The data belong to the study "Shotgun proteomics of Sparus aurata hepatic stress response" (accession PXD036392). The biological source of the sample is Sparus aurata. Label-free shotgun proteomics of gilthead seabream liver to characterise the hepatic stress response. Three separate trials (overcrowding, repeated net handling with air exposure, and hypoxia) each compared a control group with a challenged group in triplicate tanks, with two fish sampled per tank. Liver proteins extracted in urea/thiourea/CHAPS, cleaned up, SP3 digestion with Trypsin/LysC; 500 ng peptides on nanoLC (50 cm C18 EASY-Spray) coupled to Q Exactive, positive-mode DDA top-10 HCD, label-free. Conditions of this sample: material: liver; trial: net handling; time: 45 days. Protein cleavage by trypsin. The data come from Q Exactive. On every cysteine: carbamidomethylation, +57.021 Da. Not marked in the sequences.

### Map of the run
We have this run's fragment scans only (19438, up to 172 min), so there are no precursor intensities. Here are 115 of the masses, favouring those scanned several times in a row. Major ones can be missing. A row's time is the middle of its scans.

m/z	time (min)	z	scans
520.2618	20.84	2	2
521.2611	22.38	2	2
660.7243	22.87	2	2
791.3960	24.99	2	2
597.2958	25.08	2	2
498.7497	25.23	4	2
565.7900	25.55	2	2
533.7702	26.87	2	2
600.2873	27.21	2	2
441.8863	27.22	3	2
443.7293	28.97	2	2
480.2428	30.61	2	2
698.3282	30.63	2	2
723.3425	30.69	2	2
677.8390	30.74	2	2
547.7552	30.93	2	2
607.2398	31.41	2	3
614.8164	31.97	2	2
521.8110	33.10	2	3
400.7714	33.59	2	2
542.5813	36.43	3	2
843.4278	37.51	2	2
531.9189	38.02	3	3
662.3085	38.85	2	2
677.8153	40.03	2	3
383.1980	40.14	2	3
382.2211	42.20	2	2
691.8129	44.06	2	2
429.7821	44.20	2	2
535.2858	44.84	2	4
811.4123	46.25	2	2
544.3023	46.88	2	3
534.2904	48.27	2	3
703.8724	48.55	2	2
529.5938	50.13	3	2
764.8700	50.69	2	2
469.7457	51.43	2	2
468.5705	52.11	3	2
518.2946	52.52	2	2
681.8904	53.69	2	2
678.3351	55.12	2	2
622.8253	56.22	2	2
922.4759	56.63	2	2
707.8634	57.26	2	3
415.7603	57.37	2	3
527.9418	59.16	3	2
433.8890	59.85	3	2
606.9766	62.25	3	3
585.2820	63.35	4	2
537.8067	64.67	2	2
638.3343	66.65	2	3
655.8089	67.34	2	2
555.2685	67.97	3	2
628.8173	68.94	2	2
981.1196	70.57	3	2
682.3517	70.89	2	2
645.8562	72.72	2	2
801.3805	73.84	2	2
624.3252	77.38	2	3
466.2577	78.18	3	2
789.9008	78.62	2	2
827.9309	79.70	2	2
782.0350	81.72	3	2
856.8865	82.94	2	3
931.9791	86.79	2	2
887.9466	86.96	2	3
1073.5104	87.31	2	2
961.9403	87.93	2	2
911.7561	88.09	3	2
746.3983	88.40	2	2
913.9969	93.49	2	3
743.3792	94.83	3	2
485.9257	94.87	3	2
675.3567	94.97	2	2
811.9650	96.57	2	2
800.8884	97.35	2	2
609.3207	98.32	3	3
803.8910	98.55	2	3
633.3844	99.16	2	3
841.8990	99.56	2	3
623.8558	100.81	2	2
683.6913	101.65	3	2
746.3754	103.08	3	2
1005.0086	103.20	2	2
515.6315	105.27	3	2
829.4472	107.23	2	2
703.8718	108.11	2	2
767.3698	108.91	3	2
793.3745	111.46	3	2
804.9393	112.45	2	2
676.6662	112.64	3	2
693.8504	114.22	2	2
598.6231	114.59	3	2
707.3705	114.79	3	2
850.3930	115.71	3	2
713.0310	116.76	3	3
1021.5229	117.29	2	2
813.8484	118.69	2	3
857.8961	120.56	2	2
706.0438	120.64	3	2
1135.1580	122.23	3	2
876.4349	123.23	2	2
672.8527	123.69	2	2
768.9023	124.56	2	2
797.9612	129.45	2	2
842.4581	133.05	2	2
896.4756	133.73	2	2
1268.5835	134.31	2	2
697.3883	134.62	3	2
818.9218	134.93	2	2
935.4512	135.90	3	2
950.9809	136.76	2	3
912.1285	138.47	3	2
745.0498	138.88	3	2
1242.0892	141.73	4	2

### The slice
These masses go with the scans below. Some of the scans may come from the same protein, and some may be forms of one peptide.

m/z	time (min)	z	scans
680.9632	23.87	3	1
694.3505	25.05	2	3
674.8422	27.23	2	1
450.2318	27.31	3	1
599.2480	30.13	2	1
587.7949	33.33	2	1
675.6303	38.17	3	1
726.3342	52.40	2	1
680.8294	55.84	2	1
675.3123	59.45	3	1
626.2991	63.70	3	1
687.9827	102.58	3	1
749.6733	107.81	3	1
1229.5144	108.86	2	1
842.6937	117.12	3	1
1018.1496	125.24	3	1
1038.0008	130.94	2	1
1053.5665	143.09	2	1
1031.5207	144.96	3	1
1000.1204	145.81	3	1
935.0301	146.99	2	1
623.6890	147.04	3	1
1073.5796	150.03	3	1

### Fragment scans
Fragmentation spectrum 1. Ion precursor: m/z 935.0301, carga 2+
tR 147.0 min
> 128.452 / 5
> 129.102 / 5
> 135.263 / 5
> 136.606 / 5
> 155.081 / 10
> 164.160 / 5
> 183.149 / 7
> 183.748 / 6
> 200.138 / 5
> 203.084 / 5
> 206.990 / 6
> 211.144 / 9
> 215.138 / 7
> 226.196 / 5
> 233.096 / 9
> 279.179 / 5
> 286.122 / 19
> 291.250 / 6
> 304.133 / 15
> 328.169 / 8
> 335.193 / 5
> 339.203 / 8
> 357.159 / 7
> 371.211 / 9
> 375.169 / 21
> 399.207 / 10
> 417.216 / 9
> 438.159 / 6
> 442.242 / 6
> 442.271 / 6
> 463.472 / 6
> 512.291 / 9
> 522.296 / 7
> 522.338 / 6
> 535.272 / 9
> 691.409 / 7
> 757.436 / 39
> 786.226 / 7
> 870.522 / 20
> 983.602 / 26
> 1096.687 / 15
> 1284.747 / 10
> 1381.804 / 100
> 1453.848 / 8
Putative peptide: ITMAAPGMIILPIIMQR (99%)
Protein: Sidoreflexin (SFXN2, A0A671XAI1)
Peak identities: internal PG 155.081; internal LP-28 183.149; internal MA 203.084; internal LP 211.144; b2 215.138; internal TM 233.096; internal PGM 286.122; internal TMA 304.133; b3-18 328.169; internal APGM 357.159; internal TMAA 375.169; b4-18 399.207; b4 417.216; internal PGMII 512.291; y12^2 691.409; y6 757.436; y7 870.522; y8 983.602; y9 1096.687; y11 1284.747; y12 1381.804

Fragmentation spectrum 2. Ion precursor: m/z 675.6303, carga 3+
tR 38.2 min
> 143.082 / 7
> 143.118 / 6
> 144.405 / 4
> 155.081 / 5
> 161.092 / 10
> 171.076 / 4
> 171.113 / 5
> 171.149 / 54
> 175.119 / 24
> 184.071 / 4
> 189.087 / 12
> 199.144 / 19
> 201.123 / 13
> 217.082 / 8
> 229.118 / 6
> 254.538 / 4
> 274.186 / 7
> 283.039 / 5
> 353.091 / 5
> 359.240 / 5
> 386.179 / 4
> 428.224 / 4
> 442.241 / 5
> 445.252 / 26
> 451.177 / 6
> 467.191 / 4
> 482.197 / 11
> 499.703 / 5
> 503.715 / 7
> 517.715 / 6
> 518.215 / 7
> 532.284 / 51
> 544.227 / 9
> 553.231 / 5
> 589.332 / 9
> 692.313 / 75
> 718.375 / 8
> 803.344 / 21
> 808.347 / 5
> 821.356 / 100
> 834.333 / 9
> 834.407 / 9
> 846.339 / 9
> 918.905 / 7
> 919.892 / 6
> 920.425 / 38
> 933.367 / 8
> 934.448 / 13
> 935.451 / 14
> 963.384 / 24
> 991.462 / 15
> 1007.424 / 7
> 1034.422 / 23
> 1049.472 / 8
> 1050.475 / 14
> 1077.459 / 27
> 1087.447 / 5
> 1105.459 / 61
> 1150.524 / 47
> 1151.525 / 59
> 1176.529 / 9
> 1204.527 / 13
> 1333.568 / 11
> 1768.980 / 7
Putative peptide: TSNDRMEEAAVECSGNVR (99%)
Protein: Soluble scavenger receptor cysteine-rich domain-containing protein SSC5D (LOC115573554, A0A671VY82)
Peak identities: internal AA 143.082; internal AV-28 143.118; a2 161.092; b2-18 171.076; internal AV 171.113; y1 175.119; b2 189.087; internal VE-28 201.123; internal VE 229.118; y2 274.186; internal NDR 386.179; y4-17 428.224; y4 445.252; b8^2 482.197; b9^2 517.715; b9^2 M+1 518.215; y5 532.284; b10-18^2 544.227; b10^2 553.231; y6 692.313; y7-18 803.344; y7 821.356; b7 834.333; y16^2 918.905; y8 920.425; b8 963.384; y9 991.462; b9 1034.422; a10 1077.459; b10-18 1087.447; b10 1105.459; a11 1176.529; b11 1204.527; b12 1333.568

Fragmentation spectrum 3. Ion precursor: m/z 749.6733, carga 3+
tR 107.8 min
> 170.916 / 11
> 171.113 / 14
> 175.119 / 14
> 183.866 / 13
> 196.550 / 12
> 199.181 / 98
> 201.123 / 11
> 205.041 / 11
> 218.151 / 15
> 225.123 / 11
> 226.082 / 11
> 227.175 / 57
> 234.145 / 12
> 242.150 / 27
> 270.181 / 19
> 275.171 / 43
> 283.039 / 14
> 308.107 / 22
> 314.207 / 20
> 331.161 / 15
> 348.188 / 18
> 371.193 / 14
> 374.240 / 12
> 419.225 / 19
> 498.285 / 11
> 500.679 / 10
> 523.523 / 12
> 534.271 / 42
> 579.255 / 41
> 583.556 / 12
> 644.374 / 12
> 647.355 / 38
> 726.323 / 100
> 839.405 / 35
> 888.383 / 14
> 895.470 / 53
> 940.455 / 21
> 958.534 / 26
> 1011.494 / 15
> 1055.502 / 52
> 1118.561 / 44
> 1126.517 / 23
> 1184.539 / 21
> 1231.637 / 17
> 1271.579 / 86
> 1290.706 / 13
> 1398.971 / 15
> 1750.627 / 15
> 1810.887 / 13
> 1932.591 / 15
Putative peptide: LQEFTENCVDATIFCANSK (99%)
Protein: Soluble scavenger receptor cysteine-rich domain-containing protein SSC5D (LOC115573554, A0A671VY82)
Peak identities: b2-17 225.123; y2 234.145; b2 242.150; y3-17 331.161; y3 348.188; b3 371.193; y4 419.225; y5 579.255; y6 726.323; y7 839.405; y8 940.455; y9 1011.494; y10 1126.517

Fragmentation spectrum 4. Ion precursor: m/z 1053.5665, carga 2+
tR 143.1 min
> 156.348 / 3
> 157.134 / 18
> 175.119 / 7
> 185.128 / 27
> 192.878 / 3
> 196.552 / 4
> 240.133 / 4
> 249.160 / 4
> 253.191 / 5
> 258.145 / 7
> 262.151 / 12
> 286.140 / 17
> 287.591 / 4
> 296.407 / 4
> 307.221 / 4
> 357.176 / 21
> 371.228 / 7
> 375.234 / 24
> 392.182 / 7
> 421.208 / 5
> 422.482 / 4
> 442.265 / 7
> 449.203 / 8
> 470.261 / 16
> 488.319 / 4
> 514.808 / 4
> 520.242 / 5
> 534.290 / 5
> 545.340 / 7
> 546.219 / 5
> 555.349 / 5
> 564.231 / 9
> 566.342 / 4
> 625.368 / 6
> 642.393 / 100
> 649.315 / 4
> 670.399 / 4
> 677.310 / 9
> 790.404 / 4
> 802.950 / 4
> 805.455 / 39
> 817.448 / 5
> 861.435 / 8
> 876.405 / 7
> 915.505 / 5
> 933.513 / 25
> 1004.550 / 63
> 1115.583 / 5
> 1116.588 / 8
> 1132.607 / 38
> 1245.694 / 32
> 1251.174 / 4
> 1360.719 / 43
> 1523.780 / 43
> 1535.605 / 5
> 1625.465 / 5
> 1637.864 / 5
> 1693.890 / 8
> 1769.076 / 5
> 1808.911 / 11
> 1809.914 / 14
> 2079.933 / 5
Putative peptide: ALLN(+0.98)GLYDLQAQYPGILSR (99%)
Protein: 4-aminobutyrate aminotransferase, mitochondrial (ABAT, A0A671UYV3)
Peak identities: a2 157.134; y1 175.119; b2 185.128; y2 262.151; internal LN(+0.98)G 286.140; internal DLQ 357.176; internal GILS 371.228; y3 375.234; internal LYD 392.182; a5 442.265; internal N(+0.98)GLY 449.203; b5 470.261; y4 488.319; internal YDLQ 520.242; y5 545.340; y6-17 625.368; y6 642.393; y7 805.455; b8 861.435; y8-18 915.505; y8 933.513; y9 1004.550; y10-17 1115.583; y10-17 M+1 1116.588; y10 1132.607; y11 1245.694; y12 1360.719; y13 1523.780; y15 1693.890; y16 1808.911; y16 M+1 1809.914

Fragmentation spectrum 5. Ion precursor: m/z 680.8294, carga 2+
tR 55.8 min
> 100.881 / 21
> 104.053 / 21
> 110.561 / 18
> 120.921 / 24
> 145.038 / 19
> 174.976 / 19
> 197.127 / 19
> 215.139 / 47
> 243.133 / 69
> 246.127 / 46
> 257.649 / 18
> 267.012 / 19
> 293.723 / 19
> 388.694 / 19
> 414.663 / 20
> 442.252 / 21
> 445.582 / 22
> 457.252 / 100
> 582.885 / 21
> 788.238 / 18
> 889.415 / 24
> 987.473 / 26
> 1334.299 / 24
Putative peptide: ELMSGGTLDPQGR (90%)
Protein: Complement component 5 (c5, A0A671TKG8)
Peak identities: Imm-M 104.053; a2 215.139; b2 243.133; y4 457.252; y10 987.473

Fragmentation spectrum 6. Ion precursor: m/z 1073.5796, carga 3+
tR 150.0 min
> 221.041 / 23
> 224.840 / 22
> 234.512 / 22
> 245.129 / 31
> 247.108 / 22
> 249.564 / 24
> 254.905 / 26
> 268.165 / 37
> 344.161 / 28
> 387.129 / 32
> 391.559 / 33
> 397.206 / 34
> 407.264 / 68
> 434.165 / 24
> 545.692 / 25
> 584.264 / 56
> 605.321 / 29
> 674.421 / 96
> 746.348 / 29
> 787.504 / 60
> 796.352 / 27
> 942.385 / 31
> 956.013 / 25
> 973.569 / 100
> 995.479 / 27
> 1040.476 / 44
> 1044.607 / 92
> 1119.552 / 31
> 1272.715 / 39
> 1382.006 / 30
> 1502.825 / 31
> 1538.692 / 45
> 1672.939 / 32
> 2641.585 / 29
Putative peptide: IVFPNGSIDPWHALGITQDIAADLPAVFIK (60%)
Protein: Serine protease 59, putative (prss59, A0A671XAI2), if the peptide is right
Peak identities: internal PAV 268.165; internal ADLP 397.206; y3 407.264; internal PNGSID 584.264; internal PWHAL 605.321; y6 674.421; y7 787.504; y9 973.569; y10 1044.607; y12 1272.715

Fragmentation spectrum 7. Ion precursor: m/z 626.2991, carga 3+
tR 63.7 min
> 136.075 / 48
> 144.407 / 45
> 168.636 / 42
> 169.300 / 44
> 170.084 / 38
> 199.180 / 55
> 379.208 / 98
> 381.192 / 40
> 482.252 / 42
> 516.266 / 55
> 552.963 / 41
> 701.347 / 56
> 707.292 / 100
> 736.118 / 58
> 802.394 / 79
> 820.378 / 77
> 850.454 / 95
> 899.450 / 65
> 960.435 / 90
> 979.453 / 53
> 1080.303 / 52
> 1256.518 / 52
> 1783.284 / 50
Putative peptide: (-17.03)-QLGCGHAISAPTNAHFGR (90%)
Protein: Soluble scavenger receptor cysteine-rich domain-containing protein SSC5D (LOC115573554, A0A671VY82)
Peak identities: y3 379.208; y4 516.266; y6 701.347; b7 707.292; y7 802.394; b8 820.378; y8 899.450; b10-18 960.435

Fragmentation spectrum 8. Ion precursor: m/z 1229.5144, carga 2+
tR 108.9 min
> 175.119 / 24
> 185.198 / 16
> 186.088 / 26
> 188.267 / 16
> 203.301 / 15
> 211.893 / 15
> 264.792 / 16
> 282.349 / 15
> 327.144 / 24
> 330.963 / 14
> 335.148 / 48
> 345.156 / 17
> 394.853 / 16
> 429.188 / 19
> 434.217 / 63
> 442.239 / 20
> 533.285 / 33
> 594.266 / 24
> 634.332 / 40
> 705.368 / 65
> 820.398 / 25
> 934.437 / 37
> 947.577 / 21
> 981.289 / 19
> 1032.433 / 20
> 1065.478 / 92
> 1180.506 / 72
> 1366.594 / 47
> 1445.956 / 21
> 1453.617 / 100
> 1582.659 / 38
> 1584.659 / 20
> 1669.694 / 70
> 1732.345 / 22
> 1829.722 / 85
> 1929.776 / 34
Putative peptide: GQWGTVCSESWDMNDATVVCR (99%)
Protein: a variant or close relative of Soluble scavenger receptor cysteine-rich domain-containing protein SSC5D (LOC115573554, A0A671VY82)
Peak identities: y1 175.119; b2 186.088; internal WGT-18 327.144; y2 335.148; internal WGT 345.156; b4 429.188; y3 434.217; y4 533.285; y5 634.332; y6 705.368; y7 820.398; y8 934.437; y9 1065.478; y10 1180.506; y11 1366.594; y12 1453.617; y13 1582.659; y14 1669.694; y15 1829.722

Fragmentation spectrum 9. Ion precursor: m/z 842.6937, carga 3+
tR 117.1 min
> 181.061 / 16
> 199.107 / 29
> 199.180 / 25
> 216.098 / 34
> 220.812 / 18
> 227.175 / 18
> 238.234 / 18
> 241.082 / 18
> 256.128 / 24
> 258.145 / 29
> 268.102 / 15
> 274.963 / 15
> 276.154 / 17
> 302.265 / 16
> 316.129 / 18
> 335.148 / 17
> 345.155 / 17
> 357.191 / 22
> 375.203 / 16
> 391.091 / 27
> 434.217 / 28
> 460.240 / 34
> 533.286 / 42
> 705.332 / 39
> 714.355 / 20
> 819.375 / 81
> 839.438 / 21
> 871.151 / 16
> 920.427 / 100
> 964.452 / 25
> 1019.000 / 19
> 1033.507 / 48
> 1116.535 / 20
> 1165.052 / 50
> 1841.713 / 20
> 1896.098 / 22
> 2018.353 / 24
Putative peptide: SQWGTVCDDEWELTNGDVVCR (90%)
Protein: a variant or close relative of Soluble scavenger receptor cysteine-rich domain-containing protein SSC5D (LOC115573554, A0A671VY82)
Peak identities: b2 216.098; internal GTV 258.145; y2 335.148; internal WGT 345.155; internal CDD 391.091; y3 434.217; y4 533.286; y6 705.332; y7 819.375; y8 920.427; y9 1033.507

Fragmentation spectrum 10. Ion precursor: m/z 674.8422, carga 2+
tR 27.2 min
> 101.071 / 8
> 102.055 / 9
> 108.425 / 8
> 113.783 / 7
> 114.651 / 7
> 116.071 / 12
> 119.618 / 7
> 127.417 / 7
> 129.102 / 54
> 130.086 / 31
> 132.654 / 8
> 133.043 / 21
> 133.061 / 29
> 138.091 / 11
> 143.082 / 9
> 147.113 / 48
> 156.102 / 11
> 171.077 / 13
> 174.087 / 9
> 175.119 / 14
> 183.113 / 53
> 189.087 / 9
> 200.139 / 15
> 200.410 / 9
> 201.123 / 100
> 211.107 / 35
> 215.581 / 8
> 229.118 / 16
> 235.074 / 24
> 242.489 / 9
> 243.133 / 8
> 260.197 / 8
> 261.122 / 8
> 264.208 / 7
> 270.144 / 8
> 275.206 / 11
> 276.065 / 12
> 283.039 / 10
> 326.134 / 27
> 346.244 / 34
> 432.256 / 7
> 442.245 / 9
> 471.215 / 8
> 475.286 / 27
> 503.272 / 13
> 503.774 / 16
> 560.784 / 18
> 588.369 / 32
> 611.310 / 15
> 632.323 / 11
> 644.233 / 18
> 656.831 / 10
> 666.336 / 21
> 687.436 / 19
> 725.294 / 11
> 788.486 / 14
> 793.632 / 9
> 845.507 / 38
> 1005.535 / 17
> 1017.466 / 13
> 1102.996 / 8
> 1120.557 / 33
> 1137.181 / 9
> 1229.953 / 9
Putative peptide: EVDCGTVLEAKK (99%)
Protein: Soluble scavenger receptor cysteine-rich domain-containing protein SSC5D (LOC115573554, A0A671VY82)
Peak identities: a1 102.055; y1-18 129.102; y1-17 130.086; Imm-C(cam) 133.043; y1 147.113; internal AK 200.139; a2 201.123; b2-18 211.107; b2 229.118; internal LE 243.133; y2 275.206; internal DC 276.065; b3-18 326.134; y3 346.244; y4 475.286; y9^2 503.272; y10^2 560.784; y5 588.369; b6-18 644.233; parent-17^2 666.336; y6 687.436; y7 788.486; y8 845.507; y9 1005.535; y10 1120.557

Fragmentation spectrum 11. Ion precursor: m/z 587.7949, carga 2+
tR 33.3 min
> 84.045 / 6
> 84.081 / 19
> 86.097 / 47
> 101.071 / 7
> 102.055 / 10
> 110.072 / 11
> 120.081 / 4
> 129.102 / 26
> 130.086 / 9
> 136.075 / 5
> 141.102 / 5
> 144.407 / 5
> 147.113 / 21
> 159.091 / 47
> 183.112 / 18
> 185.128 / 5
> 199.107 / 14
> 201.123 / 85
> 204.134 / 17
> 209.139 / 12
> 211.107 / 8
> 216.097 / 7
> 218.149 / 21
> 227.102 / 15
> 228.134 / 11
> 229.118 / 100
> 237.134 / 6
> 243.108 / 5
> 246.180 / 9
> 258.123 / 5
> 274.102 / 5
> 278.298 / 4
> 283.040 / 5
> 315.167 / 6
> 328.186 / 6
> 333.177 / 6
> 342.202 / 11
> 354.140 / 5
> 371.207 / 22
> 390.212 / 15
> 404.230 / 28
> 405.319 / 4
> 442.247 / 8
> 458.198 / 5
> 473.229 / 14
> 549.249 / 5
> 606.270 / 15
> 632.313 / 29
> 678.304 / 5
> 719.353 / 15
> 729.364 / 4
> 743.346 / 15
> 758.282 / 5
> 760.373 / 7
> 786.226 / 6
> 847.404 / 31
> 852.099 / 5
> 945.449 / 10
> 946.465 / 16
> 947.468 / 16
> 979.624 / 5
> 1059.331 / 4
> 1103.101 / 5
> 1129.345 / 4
Putative peptide: VEVSQGGQWGK (99%)
Protein: Soluble scavenger receptor cysteine-rich domain-containing protein SSC5D (LOC115573554, A0A671VY82)
Peak identities: Imm-E-18 84.045; Imm-K-17 84.081; Imm-Q 101.071; Imm-E 102.055; y1-18 129.102; y1-17 130.086; y1 147.113; Imm-W 159.091; a2 201.123; y2 204.134; b2-18 211.107; internal SQ 216.097; b2 229.118; internal QGG 243.108; internal VSQ 315.167; b3 328.186; y3 390.212; y6 632.313; y7-17 743.346; y7 760.373; y8 847.404; y9 946.465; y9 M+1 947.468

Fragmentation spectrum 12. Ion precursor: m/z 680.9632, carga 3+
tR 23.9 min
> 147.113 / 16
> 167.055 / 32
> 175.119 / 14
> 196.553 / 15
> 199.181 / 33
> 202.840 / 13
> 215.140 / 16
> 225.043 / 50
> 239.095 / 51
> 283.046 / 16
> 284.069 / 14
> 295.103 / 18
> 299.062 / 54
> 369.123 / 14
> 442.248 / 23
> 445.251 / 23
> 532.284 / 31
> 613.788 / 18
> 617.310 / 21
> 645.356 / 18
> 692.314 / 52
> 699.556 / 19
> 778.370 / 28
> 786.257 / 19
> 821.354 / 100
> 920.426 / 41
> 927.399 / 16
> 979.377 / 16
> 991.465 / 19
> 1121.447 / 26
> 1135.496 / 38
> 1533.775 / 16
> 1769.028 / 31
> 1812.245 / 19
Relative to scan 2, the neutral mass is about 16.00 Da heavier. Shared peaks include that scan's y1, y4, y5, y6, y7, y8 and y9. Shifted by that mass: that scan's b8 to 979.377, b10 to 1121.447.
Putative peptide: TSNDRM(+15.99)EEAAVECSGNVR (90%)
Protein: Soluble scavenger receptor cysteine-rich domain-containing protein SSC5D (LOC115573554, A0A671VY82)
Peak identities: y1 175.119; y4 445.251; y5 532.284; y6 692.314; y7 821.354; y8 920.426; b8 979.377; y9 991.465; b10 1121.447

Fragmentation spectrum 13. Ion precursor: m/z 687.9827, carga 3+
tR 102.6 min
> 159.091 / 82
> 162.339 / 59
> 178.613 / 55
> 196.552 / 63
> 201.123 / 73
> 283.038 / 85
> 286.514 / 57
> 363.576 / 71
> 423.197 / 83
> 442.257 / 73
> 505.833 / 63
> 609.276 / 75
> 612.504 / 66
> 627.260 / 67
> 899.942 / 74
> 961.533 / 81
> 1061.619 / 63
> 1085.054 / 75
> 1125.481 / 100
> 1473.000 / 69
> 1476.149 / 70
Putative peptide: HGEVWQTVCDTDWTLSK (60%)
Protein: a variant or close relative of Soluble scavenger receptor cysteine-rich domain-containing protein SSC5D (LOC115573554, A0A671VY82), if the peptide is right
Peak identities: Imm-W 159.091; b4 423.197; b5 609.276; y9 1125.481

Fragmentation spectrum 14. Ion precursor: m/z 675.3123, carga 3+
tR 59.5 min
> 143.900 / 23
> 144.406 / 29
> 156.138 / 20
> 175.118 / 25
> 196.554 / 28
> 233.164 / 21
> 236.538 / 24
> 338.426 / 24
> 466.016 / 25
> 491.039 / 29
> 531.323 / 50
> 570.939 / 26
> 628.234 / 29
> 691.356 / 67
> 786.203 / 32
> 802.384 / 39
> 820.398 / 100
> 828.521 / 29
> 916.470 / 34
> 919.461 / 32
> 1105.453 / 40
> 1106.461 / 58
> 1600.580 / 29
Putative peptide: TSNDRMEEAAVECSGIVR (90%)
Protein: a variant or close relative of Soluble scavenger receptor cysteine-rich domain-containing protein SSC5D (LOC115573554, A0A671VY82)
Peak identities: y1 175.118; y5 531.323; y6 691.356; y7-18 802.384; y7 820.398; y8 919.461; b10 1105.453

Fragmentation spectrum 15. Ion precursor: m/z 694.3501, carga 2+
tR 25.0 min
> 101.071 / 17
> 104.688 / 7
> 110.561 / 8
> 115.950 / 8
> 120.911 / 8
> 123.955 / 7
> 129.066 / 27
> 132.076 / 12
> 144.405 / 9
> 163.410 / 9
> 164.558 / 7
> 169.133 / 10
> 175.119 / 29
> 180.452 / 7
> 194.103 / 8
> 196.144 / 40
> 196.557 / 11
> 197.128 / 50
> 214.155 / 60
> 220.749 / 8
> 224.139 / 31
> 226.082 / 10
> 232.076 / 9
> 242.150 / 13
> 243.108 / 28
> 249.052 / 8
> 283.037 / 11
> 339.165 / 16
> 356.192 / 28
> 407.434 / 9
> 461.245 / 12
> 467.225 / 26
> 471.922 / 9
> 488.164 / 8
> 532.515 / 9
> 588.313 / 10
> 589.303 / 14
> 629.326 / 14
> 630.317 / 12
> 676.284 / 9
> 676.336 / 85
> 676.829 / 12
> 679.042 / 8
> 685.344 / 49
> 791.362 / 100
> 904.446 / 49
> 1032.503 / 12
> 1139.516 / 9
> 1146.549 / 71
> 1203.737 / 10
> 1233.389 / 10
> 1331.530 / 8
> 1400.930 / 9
Putative peptide: QINQLDSQSAQR (99%)
Protein: Fibrinogen alpha chain (fga, A0A671UFZ0)
Peak identities: a1 101.071; y1 175.119; a2 214.155; b2-18 224.139; b2 242.150; internal NQ 243.108; b3-17 339.165; b3 356.192; y4 461.245; b4-17 467.225; y5 589.303; y11^2 630.317; y6 676.336; parent-18^2 685.344; y7 791.362; y8 904.446; y9 1032.503; y10 1146.549

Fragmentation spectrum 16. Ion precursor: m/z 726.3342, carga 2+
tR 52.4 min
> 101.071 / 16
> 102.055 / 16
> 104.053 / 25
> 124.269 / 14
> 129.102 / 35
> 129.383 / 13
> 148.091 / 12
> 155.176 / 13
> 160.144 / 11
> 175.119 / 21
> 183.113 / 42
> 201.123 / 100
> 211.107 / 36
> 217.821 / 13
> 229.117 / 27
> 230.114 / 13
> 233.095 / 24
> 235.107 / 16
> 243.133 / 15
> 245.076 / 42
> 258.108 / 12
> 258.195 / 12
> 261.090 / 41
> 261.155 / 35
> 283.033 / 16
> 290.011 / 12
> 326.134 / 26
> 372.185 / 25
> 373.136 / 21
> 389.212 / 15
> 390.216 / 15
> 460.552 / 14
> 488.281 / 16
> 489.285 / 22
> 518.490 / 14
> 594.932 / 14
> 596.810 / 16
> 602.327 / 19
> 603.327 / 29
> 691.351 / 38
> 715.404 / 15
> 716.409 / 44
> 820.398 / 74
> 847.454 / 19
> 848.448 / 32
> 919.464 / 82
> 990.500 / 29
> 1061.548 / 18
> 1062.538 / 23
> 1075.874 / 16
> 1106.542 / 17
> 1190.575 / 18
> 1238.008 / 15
Putative peptide: MEEAAVECSGIVR with an M+1 precursor (90%)
Protein: a variant or close relative of Soluble scavenger receptor cysteine-rich domain-containing protein SSC5D (LOC115573554, A0A671VY82)
Peak identities: Imm-E 102.055; Imm-M 104.053; y1 175.119; a2 233.095; b2 261.090; y6 691.351; y7 820.398; y8 919.464; y9 990.500; y10 1061.548; y11 1190.575

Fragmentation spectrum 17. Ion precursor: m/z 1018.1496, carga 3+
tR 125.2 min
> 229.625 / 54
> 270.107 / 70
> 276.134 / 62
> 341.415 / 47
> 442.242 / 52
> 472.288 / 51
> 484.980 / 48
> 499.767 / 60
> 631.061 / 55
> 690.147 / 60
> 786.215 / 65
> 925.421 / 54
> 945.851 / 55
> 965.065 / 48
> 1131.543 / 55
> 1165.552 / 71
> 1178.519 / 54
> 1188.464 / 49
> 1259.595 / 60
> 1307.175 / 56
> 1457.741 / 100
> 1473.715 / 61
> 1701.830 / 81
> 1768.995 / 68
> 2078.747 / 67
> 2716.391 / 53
Putative peptide: GAFFGEGKEEIWLDDVQCTGHESSLLK (60%)
Protein: Soluble scavenger receptor cysteine-rich domain-containing protein SSC5D (LOC115573554, A0A671VY82), if the peptide is right
Peak identities: b3 276.134; y10 1131.543; b11 1165.552; y11 1259.595; y13 1473.715; y15 1701.830

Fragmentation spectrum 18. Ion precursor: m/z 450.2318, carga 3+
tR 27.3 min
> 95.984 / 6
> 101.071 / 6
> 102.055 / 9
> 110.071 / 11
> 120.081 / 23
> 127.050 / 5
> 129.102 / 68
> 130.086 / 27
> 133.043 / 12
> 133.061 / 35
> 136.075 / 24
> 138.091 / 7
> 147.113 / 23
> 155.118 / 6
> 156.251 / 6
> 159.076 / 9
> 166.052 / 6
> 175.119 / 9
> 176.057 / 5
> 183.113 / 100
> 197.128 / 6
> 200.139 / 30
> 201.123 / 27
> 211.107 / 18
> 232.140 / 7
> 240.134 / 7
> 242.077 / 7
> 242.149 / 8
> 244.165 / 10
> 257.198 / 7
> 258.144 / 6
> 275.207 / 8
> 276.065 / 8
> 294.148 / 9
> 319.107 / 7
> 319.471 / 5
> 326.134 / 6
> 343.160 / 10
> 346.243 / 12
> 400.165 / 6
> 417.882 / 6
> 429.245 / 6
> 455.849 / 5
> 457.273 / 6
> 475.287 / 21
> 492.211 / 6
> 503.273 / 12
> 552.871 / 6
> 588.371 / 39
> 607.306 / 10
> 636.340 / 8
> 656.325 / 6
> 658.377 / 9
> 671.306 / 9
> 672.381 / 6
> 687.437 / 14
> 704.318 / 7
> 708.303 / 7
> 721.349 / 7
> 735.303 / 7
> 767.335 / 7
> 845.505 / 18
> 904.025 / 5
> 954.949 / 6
Same neutral mass as scan 10, in a different charge state and at about the same time. The peaks in common include scan 10's y1, y2, y3, y4, y5, y6, y8 and y9^2.
Putative peptide: EVDCGTVLEAKK (99%)
Protein: Soluble scavenger receptor cysteine-rich domain-containing protein SSC5D (LOC115573554, A0A671VY82)
Peak identities: a1 102.055; y1-18 129.102; y1-17 130.086; Imm-C(cam) 133.043; y1 147.113; a2 201.123; b2-18 211.107; internal GTV-18 240.134; y2-18 257.198; internal GTV 258.144; y2 275.207; internal CGT 319.107; b3-18 326.134; y3 346.243; y4-18 457.273; y4 475.287; y9^2 503.273; y5 588.371; y6 687.437; y8 845.505

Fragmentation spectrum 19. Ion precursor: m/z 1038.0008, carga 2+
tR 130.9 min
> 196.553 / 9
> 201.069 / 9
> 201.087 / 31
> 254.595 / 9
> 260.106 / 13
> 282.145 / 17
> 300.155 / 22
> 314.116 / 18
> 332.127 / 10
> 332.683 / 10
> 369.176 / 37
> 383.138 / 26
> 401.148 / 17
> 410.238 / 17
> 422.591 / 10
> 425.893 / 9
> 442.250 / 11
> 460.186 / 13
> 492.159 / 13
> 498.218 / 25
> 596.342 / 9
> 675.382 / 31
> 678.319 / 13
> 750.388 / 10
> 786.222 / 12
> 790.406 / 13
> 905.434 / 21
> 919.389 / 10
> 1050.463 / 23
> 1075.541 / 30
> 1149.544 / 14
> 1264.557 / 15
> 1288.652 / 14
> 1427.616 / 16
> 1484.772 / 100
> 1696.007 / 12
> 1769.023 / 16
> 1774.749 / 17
Putative peptide: EAMCVPVNVAVDDGLTWAK (99%)
Protein: Leucine-rich repeat-containing protein 59 (lrrc59, A0A671X8Q0)
Peak identities: b2 201.087; internal CV 260.106; b3-18 314.116; b3 332.127; internal VPVN 410.238; b4 492.159; y6 675.382; y7 790.406; y8 905.434; y10 1075.541; y12 1288.652; y14 1484.772

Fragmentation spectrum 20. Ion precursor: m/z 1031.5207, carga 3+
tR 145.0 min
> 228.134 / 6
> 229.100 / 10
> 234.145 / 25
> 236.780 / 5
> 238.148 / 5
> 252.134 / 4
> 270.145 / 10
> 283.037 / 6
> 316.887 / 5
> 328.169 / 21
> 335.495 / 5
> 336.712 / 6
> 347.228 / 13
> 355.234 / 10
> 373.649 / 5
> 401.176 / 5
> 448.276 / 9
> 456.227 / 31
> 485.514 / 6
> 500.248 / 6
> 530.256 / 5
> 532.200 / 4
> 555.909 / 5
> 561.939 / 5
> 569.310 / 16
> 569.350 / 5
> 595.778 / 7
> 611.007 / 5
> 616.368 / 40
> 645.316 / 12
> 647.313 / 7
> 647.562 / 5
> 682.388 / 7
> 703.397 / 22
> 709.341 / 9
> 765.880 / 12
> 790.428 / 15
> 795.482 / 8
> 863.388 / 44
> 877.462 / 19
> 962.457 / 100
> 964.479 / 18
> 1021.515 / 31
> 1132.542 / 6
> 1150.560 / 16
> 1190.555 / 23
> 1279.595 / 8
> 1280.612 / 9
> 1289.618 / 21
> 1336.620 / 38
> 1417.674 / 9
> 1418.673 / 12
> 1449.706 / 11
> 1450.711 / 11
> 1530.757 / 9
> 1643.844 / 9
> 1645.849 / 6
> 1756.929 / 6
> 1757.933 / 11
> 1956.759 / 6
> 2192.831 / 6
Putative peptide: REDVFTDVPMVQLLLGEEGSSSSPATISK (99%)
Protein: Fibrinogen alpha chain (fga, A0A671UFZ0)
Peak identities: internal VQ 228.134; internal PM 229.100; y2 234.145; internal PAT-18 252.134; internal PAT 270.145; internal VPM 328.169; y3 347.228; internal QLL 355.234; b3 401.176; y4 448.276; internal PMVQ 456.227; b4 500.248; b9^2 530.256; internal PMVQL 569.310; b10^2 595.778; y6 616.368; b11^2 645.316; b5 647.313; y7 703.397; b12^2 709.341; b13^2 765.880; y8 790.428; b7 863.388; y9 877.462; b8 962.457; y11 1021.515; y12-18 1132.542; y12 1150.560; b10 1190.555; y13 1279.595; b11 1289.618; y14 1336.620; b12 1417.674; b12 M+1 1418.673; y15 1449.706; y15 M+1 1450.711; b13 1530.757; b14 1643.844; b15 1756.929; b15 M+1 1757.933

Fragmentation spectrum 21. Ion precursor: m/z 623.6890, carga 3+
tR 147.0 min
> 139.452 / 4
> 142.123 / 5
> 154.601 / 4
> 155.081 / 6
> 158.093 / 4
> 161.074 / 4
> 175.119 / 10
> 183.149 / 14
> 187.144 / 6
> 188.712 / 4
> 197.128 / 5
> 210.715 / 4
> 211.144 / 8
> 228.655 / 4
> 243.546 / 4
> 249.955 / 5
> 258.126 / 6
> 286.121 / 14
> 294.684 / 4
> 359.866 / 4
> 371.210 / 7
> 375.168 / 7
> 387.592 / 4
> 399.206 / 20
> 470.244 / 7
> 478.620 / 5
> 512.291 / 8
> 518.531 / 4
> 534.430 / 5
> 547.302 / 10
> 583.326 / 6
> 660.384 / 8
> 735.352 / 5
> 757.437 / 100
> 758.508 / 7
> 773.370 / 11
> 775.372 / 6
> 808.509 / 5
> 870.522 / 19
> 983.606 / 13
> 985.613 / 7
Same neutral mass as scan 1, at another charge and at about the same time. The peaks in common include that scan's y6, y7 and y8.
Putative peptide: ITMAAPGMIILPIIMQR (90%)
Protein: Sidoreflexin (SFXN2, A0A671XAI1)
Peak identities: internal PG 155.081; y1-17 158.093; y1 175.119; internal LP-28 183.149; a2 187.144; b2-18 197.128; internal LP 211.144; internal PGM 286.121; internal TMAA 375.168; b4-18 399.206; b5-18 470.244; internal PGMII 512.291; y4 547.302; internal PIIMQ 583.326; y5 660.384; y6 757.437; b8 773.370; y7 870.522; y8 983.606

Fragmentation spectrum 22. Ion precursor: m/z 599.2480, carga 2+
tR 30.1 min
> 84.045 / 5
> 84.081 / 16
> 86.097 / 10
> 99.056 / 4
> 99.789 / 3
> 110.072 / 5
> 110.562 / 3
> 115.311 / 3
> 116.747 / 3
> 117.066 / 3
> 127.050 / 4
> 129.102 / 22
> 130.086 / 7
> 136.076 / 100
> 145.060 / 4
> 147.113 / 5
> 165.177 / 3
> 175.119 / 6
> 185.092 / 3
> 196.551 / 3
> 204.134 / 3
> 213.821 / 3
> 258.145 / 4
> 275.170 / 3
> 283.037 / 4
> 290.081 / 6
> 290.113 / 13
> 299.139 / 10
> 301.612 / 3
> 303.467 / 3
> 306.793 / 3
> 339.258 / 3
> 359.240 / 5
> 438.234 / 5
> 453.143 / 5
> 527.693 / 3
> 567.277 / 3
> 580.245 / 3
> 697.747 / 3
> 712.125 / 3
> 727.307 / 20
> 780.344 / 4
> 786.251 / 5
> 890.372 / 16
Putative peptide: GSYYCEYQK (99%)
Protein: Soluble scavenger receptor cysteine-rich domain-containing protein SSC5D (LOC115573554, A0A671VY82)
Peak identities: Imm-E-18 84.045; Imm-K-17 84.081; a2 117.066; b2-18 127.050; y1-18 129.102; y1-17 130.086; Imm-Y 136.076; b2 145.060; y1 147.113; y2-17 258.145; y2 275.170; internal CE 290.081; b3-18 290.113; y3 438.234; internal YCE 453.143; y4 567.277; y5 727.307; y6 890.372

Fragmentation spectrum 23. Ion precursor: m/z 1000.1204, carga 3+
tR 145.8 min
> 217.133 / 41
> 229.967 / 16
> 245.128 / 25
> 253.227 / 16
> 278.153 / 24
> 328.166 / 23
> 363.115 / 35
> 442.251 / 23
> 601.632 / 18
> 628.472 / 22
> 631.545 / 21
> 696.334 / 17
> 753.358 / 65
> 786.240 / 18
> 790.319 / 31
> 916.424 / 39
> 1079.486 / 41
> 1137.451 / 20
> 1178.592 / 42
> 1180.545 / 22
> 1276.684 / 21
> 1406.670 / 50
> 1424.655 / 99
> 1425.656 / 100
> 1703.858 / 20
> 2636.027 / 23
Putative peptide: MACLAQDVCSPVLEPFTYYGFDGVMK (90%)
Protein: Amine oxidase (AOC3, A0A671UNM2)
Peak identities: internal PF-28 217.133; internal PF 245.128; y2 278.153; b3 363.115; y6 696.334; y7 753.358; b7 790.319; y8 916.424; y9 1079.486; y12 1424.655; y25-17^2 1425.656

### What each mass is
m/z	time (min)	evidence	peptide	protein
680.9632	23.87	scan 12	TSNDRM(+15.99)EEAAVECSGNVR	Soluble scavenger receptor cysteine-rich domain-containing protein SSC5D (A0A671VY82)
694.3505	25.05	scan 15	QINQLDSQSAQR	fga
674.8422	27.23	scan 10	EVDCGTVLEAKK	Soluble scavenger receptor cysteine-rich domain-containing protein SSC5D (A0A671VY82)
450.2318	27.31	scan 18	EVDCGTVLEAKK	Soluble scavenger receptor cysteine-rich domain-containing protein SSC5D (A0A671VY82)
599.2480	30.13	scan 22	GSYYCEYQK	Soluble scavenger receptor cysteine-rich domain-containing protein SSC5D (A0A671VY82)
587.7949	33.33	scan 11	VEVSQGGQWGK	Soluble scavenger receptor cysteine-rich domain-containing protein SSC5D (A0A671VY82)
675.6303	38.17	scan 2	TSNDRMEEAAVECSGNVR	Soluble scavenger receptor cysteine-rich domain-containing protein SSC5D (A0A671VY82)
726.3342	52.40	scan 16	MEEAAVECSGIVR with an M+1 precursor	a variant or close relative of Soluble scavenger receptor cysteine-rich domain-containing protein SSC5D (A0A671VY82)
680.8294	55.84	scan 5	ELMSGGTLDPQGR	Complement component 5 (A0A671TKG8)
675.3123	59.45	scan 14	TSNDRMEEAAVECSGIVR	a variant or close relative of Soluble scavenger receptor cysteine-rich domain-containing protein SSC5D (A0A671VY82)
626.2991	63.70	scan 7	(-17.03)-QLGCGHAISAPTNAHFGR	Soluble scavenger receptor cysteine-rich domain-containing protein SSC5D (A0A671VY82)
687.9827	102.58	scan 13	HGEVWQTVCDTDWTLSK (uncertain)	a variant or close relative of Soluble scavenger receptor cysteine-rich domain-containing protein SSC5D (A0A671VY82), if the peptide is right
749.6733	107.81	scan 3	LQEFTENCVDATIFCANSK	Soluble scavenger receptor cysteine-rich domain-containing protein SSC5D (A0A671VY82)
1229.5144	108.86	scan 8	GQWGTVCSESWDMNDATVVCR	a variant or close relative of Soluble scavenger receptor cysteine-rich domain-containing protein SSC5D (A0A671VY82)
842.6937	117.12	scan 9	SQWGTVCDDEWELTNGDVVCR	a variant or close relative of Soluble scavenger receptor cysteine-rich domain-containing protein SSC5D (A0A671VY82)
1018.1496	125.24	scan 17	GAFFGEGKEEIWLDDVQCTGHESSLLK (uncertain)	Soluble scavenger receptor cysteine-rich domain-containing protein SSC5D (A0A671VY82), if the peptide is right
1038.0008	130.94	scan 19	EAMCVPVNVAVDDGLTWAK	lrrc59
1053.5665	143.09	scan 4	ALLN(+0.98)GLYDLQAQYPGILSR	ABAT
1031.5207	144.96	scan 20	REDVFTDVPMVQLLLGEEGSSSSPATISK	fga
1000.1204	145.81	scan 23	MACLAQDVCSPVLEPFTYYGFDGVMK	AOC3
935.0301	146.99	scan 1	ITMAAPGMIILPIIMQR	SFXN2
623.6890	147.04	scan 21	ITMAAPGMIILPIIMQR	SFXN2
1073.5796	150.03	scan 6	IVFPNGSIDPWHALGITQDIAADLPAVFIK (uncertain)	prss59, if the peptide is right

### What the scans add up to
- Scans 2, 3, 7, 8, 9, 10, 11, 12, 14, 16, 18 and 22: 10 peptides of Soluble scavenger receptor cysteine-rich domain-containing protein SSC5D (LOC115573554, A0A671VY82) or of its close relatives. Scans 13 and 17 may belong here too.
- Scans 15 and 20: 2 peptides of Fibrinogen alpha chain (fga, A0A671UFZ0). These scans cover residues 229-240 and 278-306 of its 723 residues.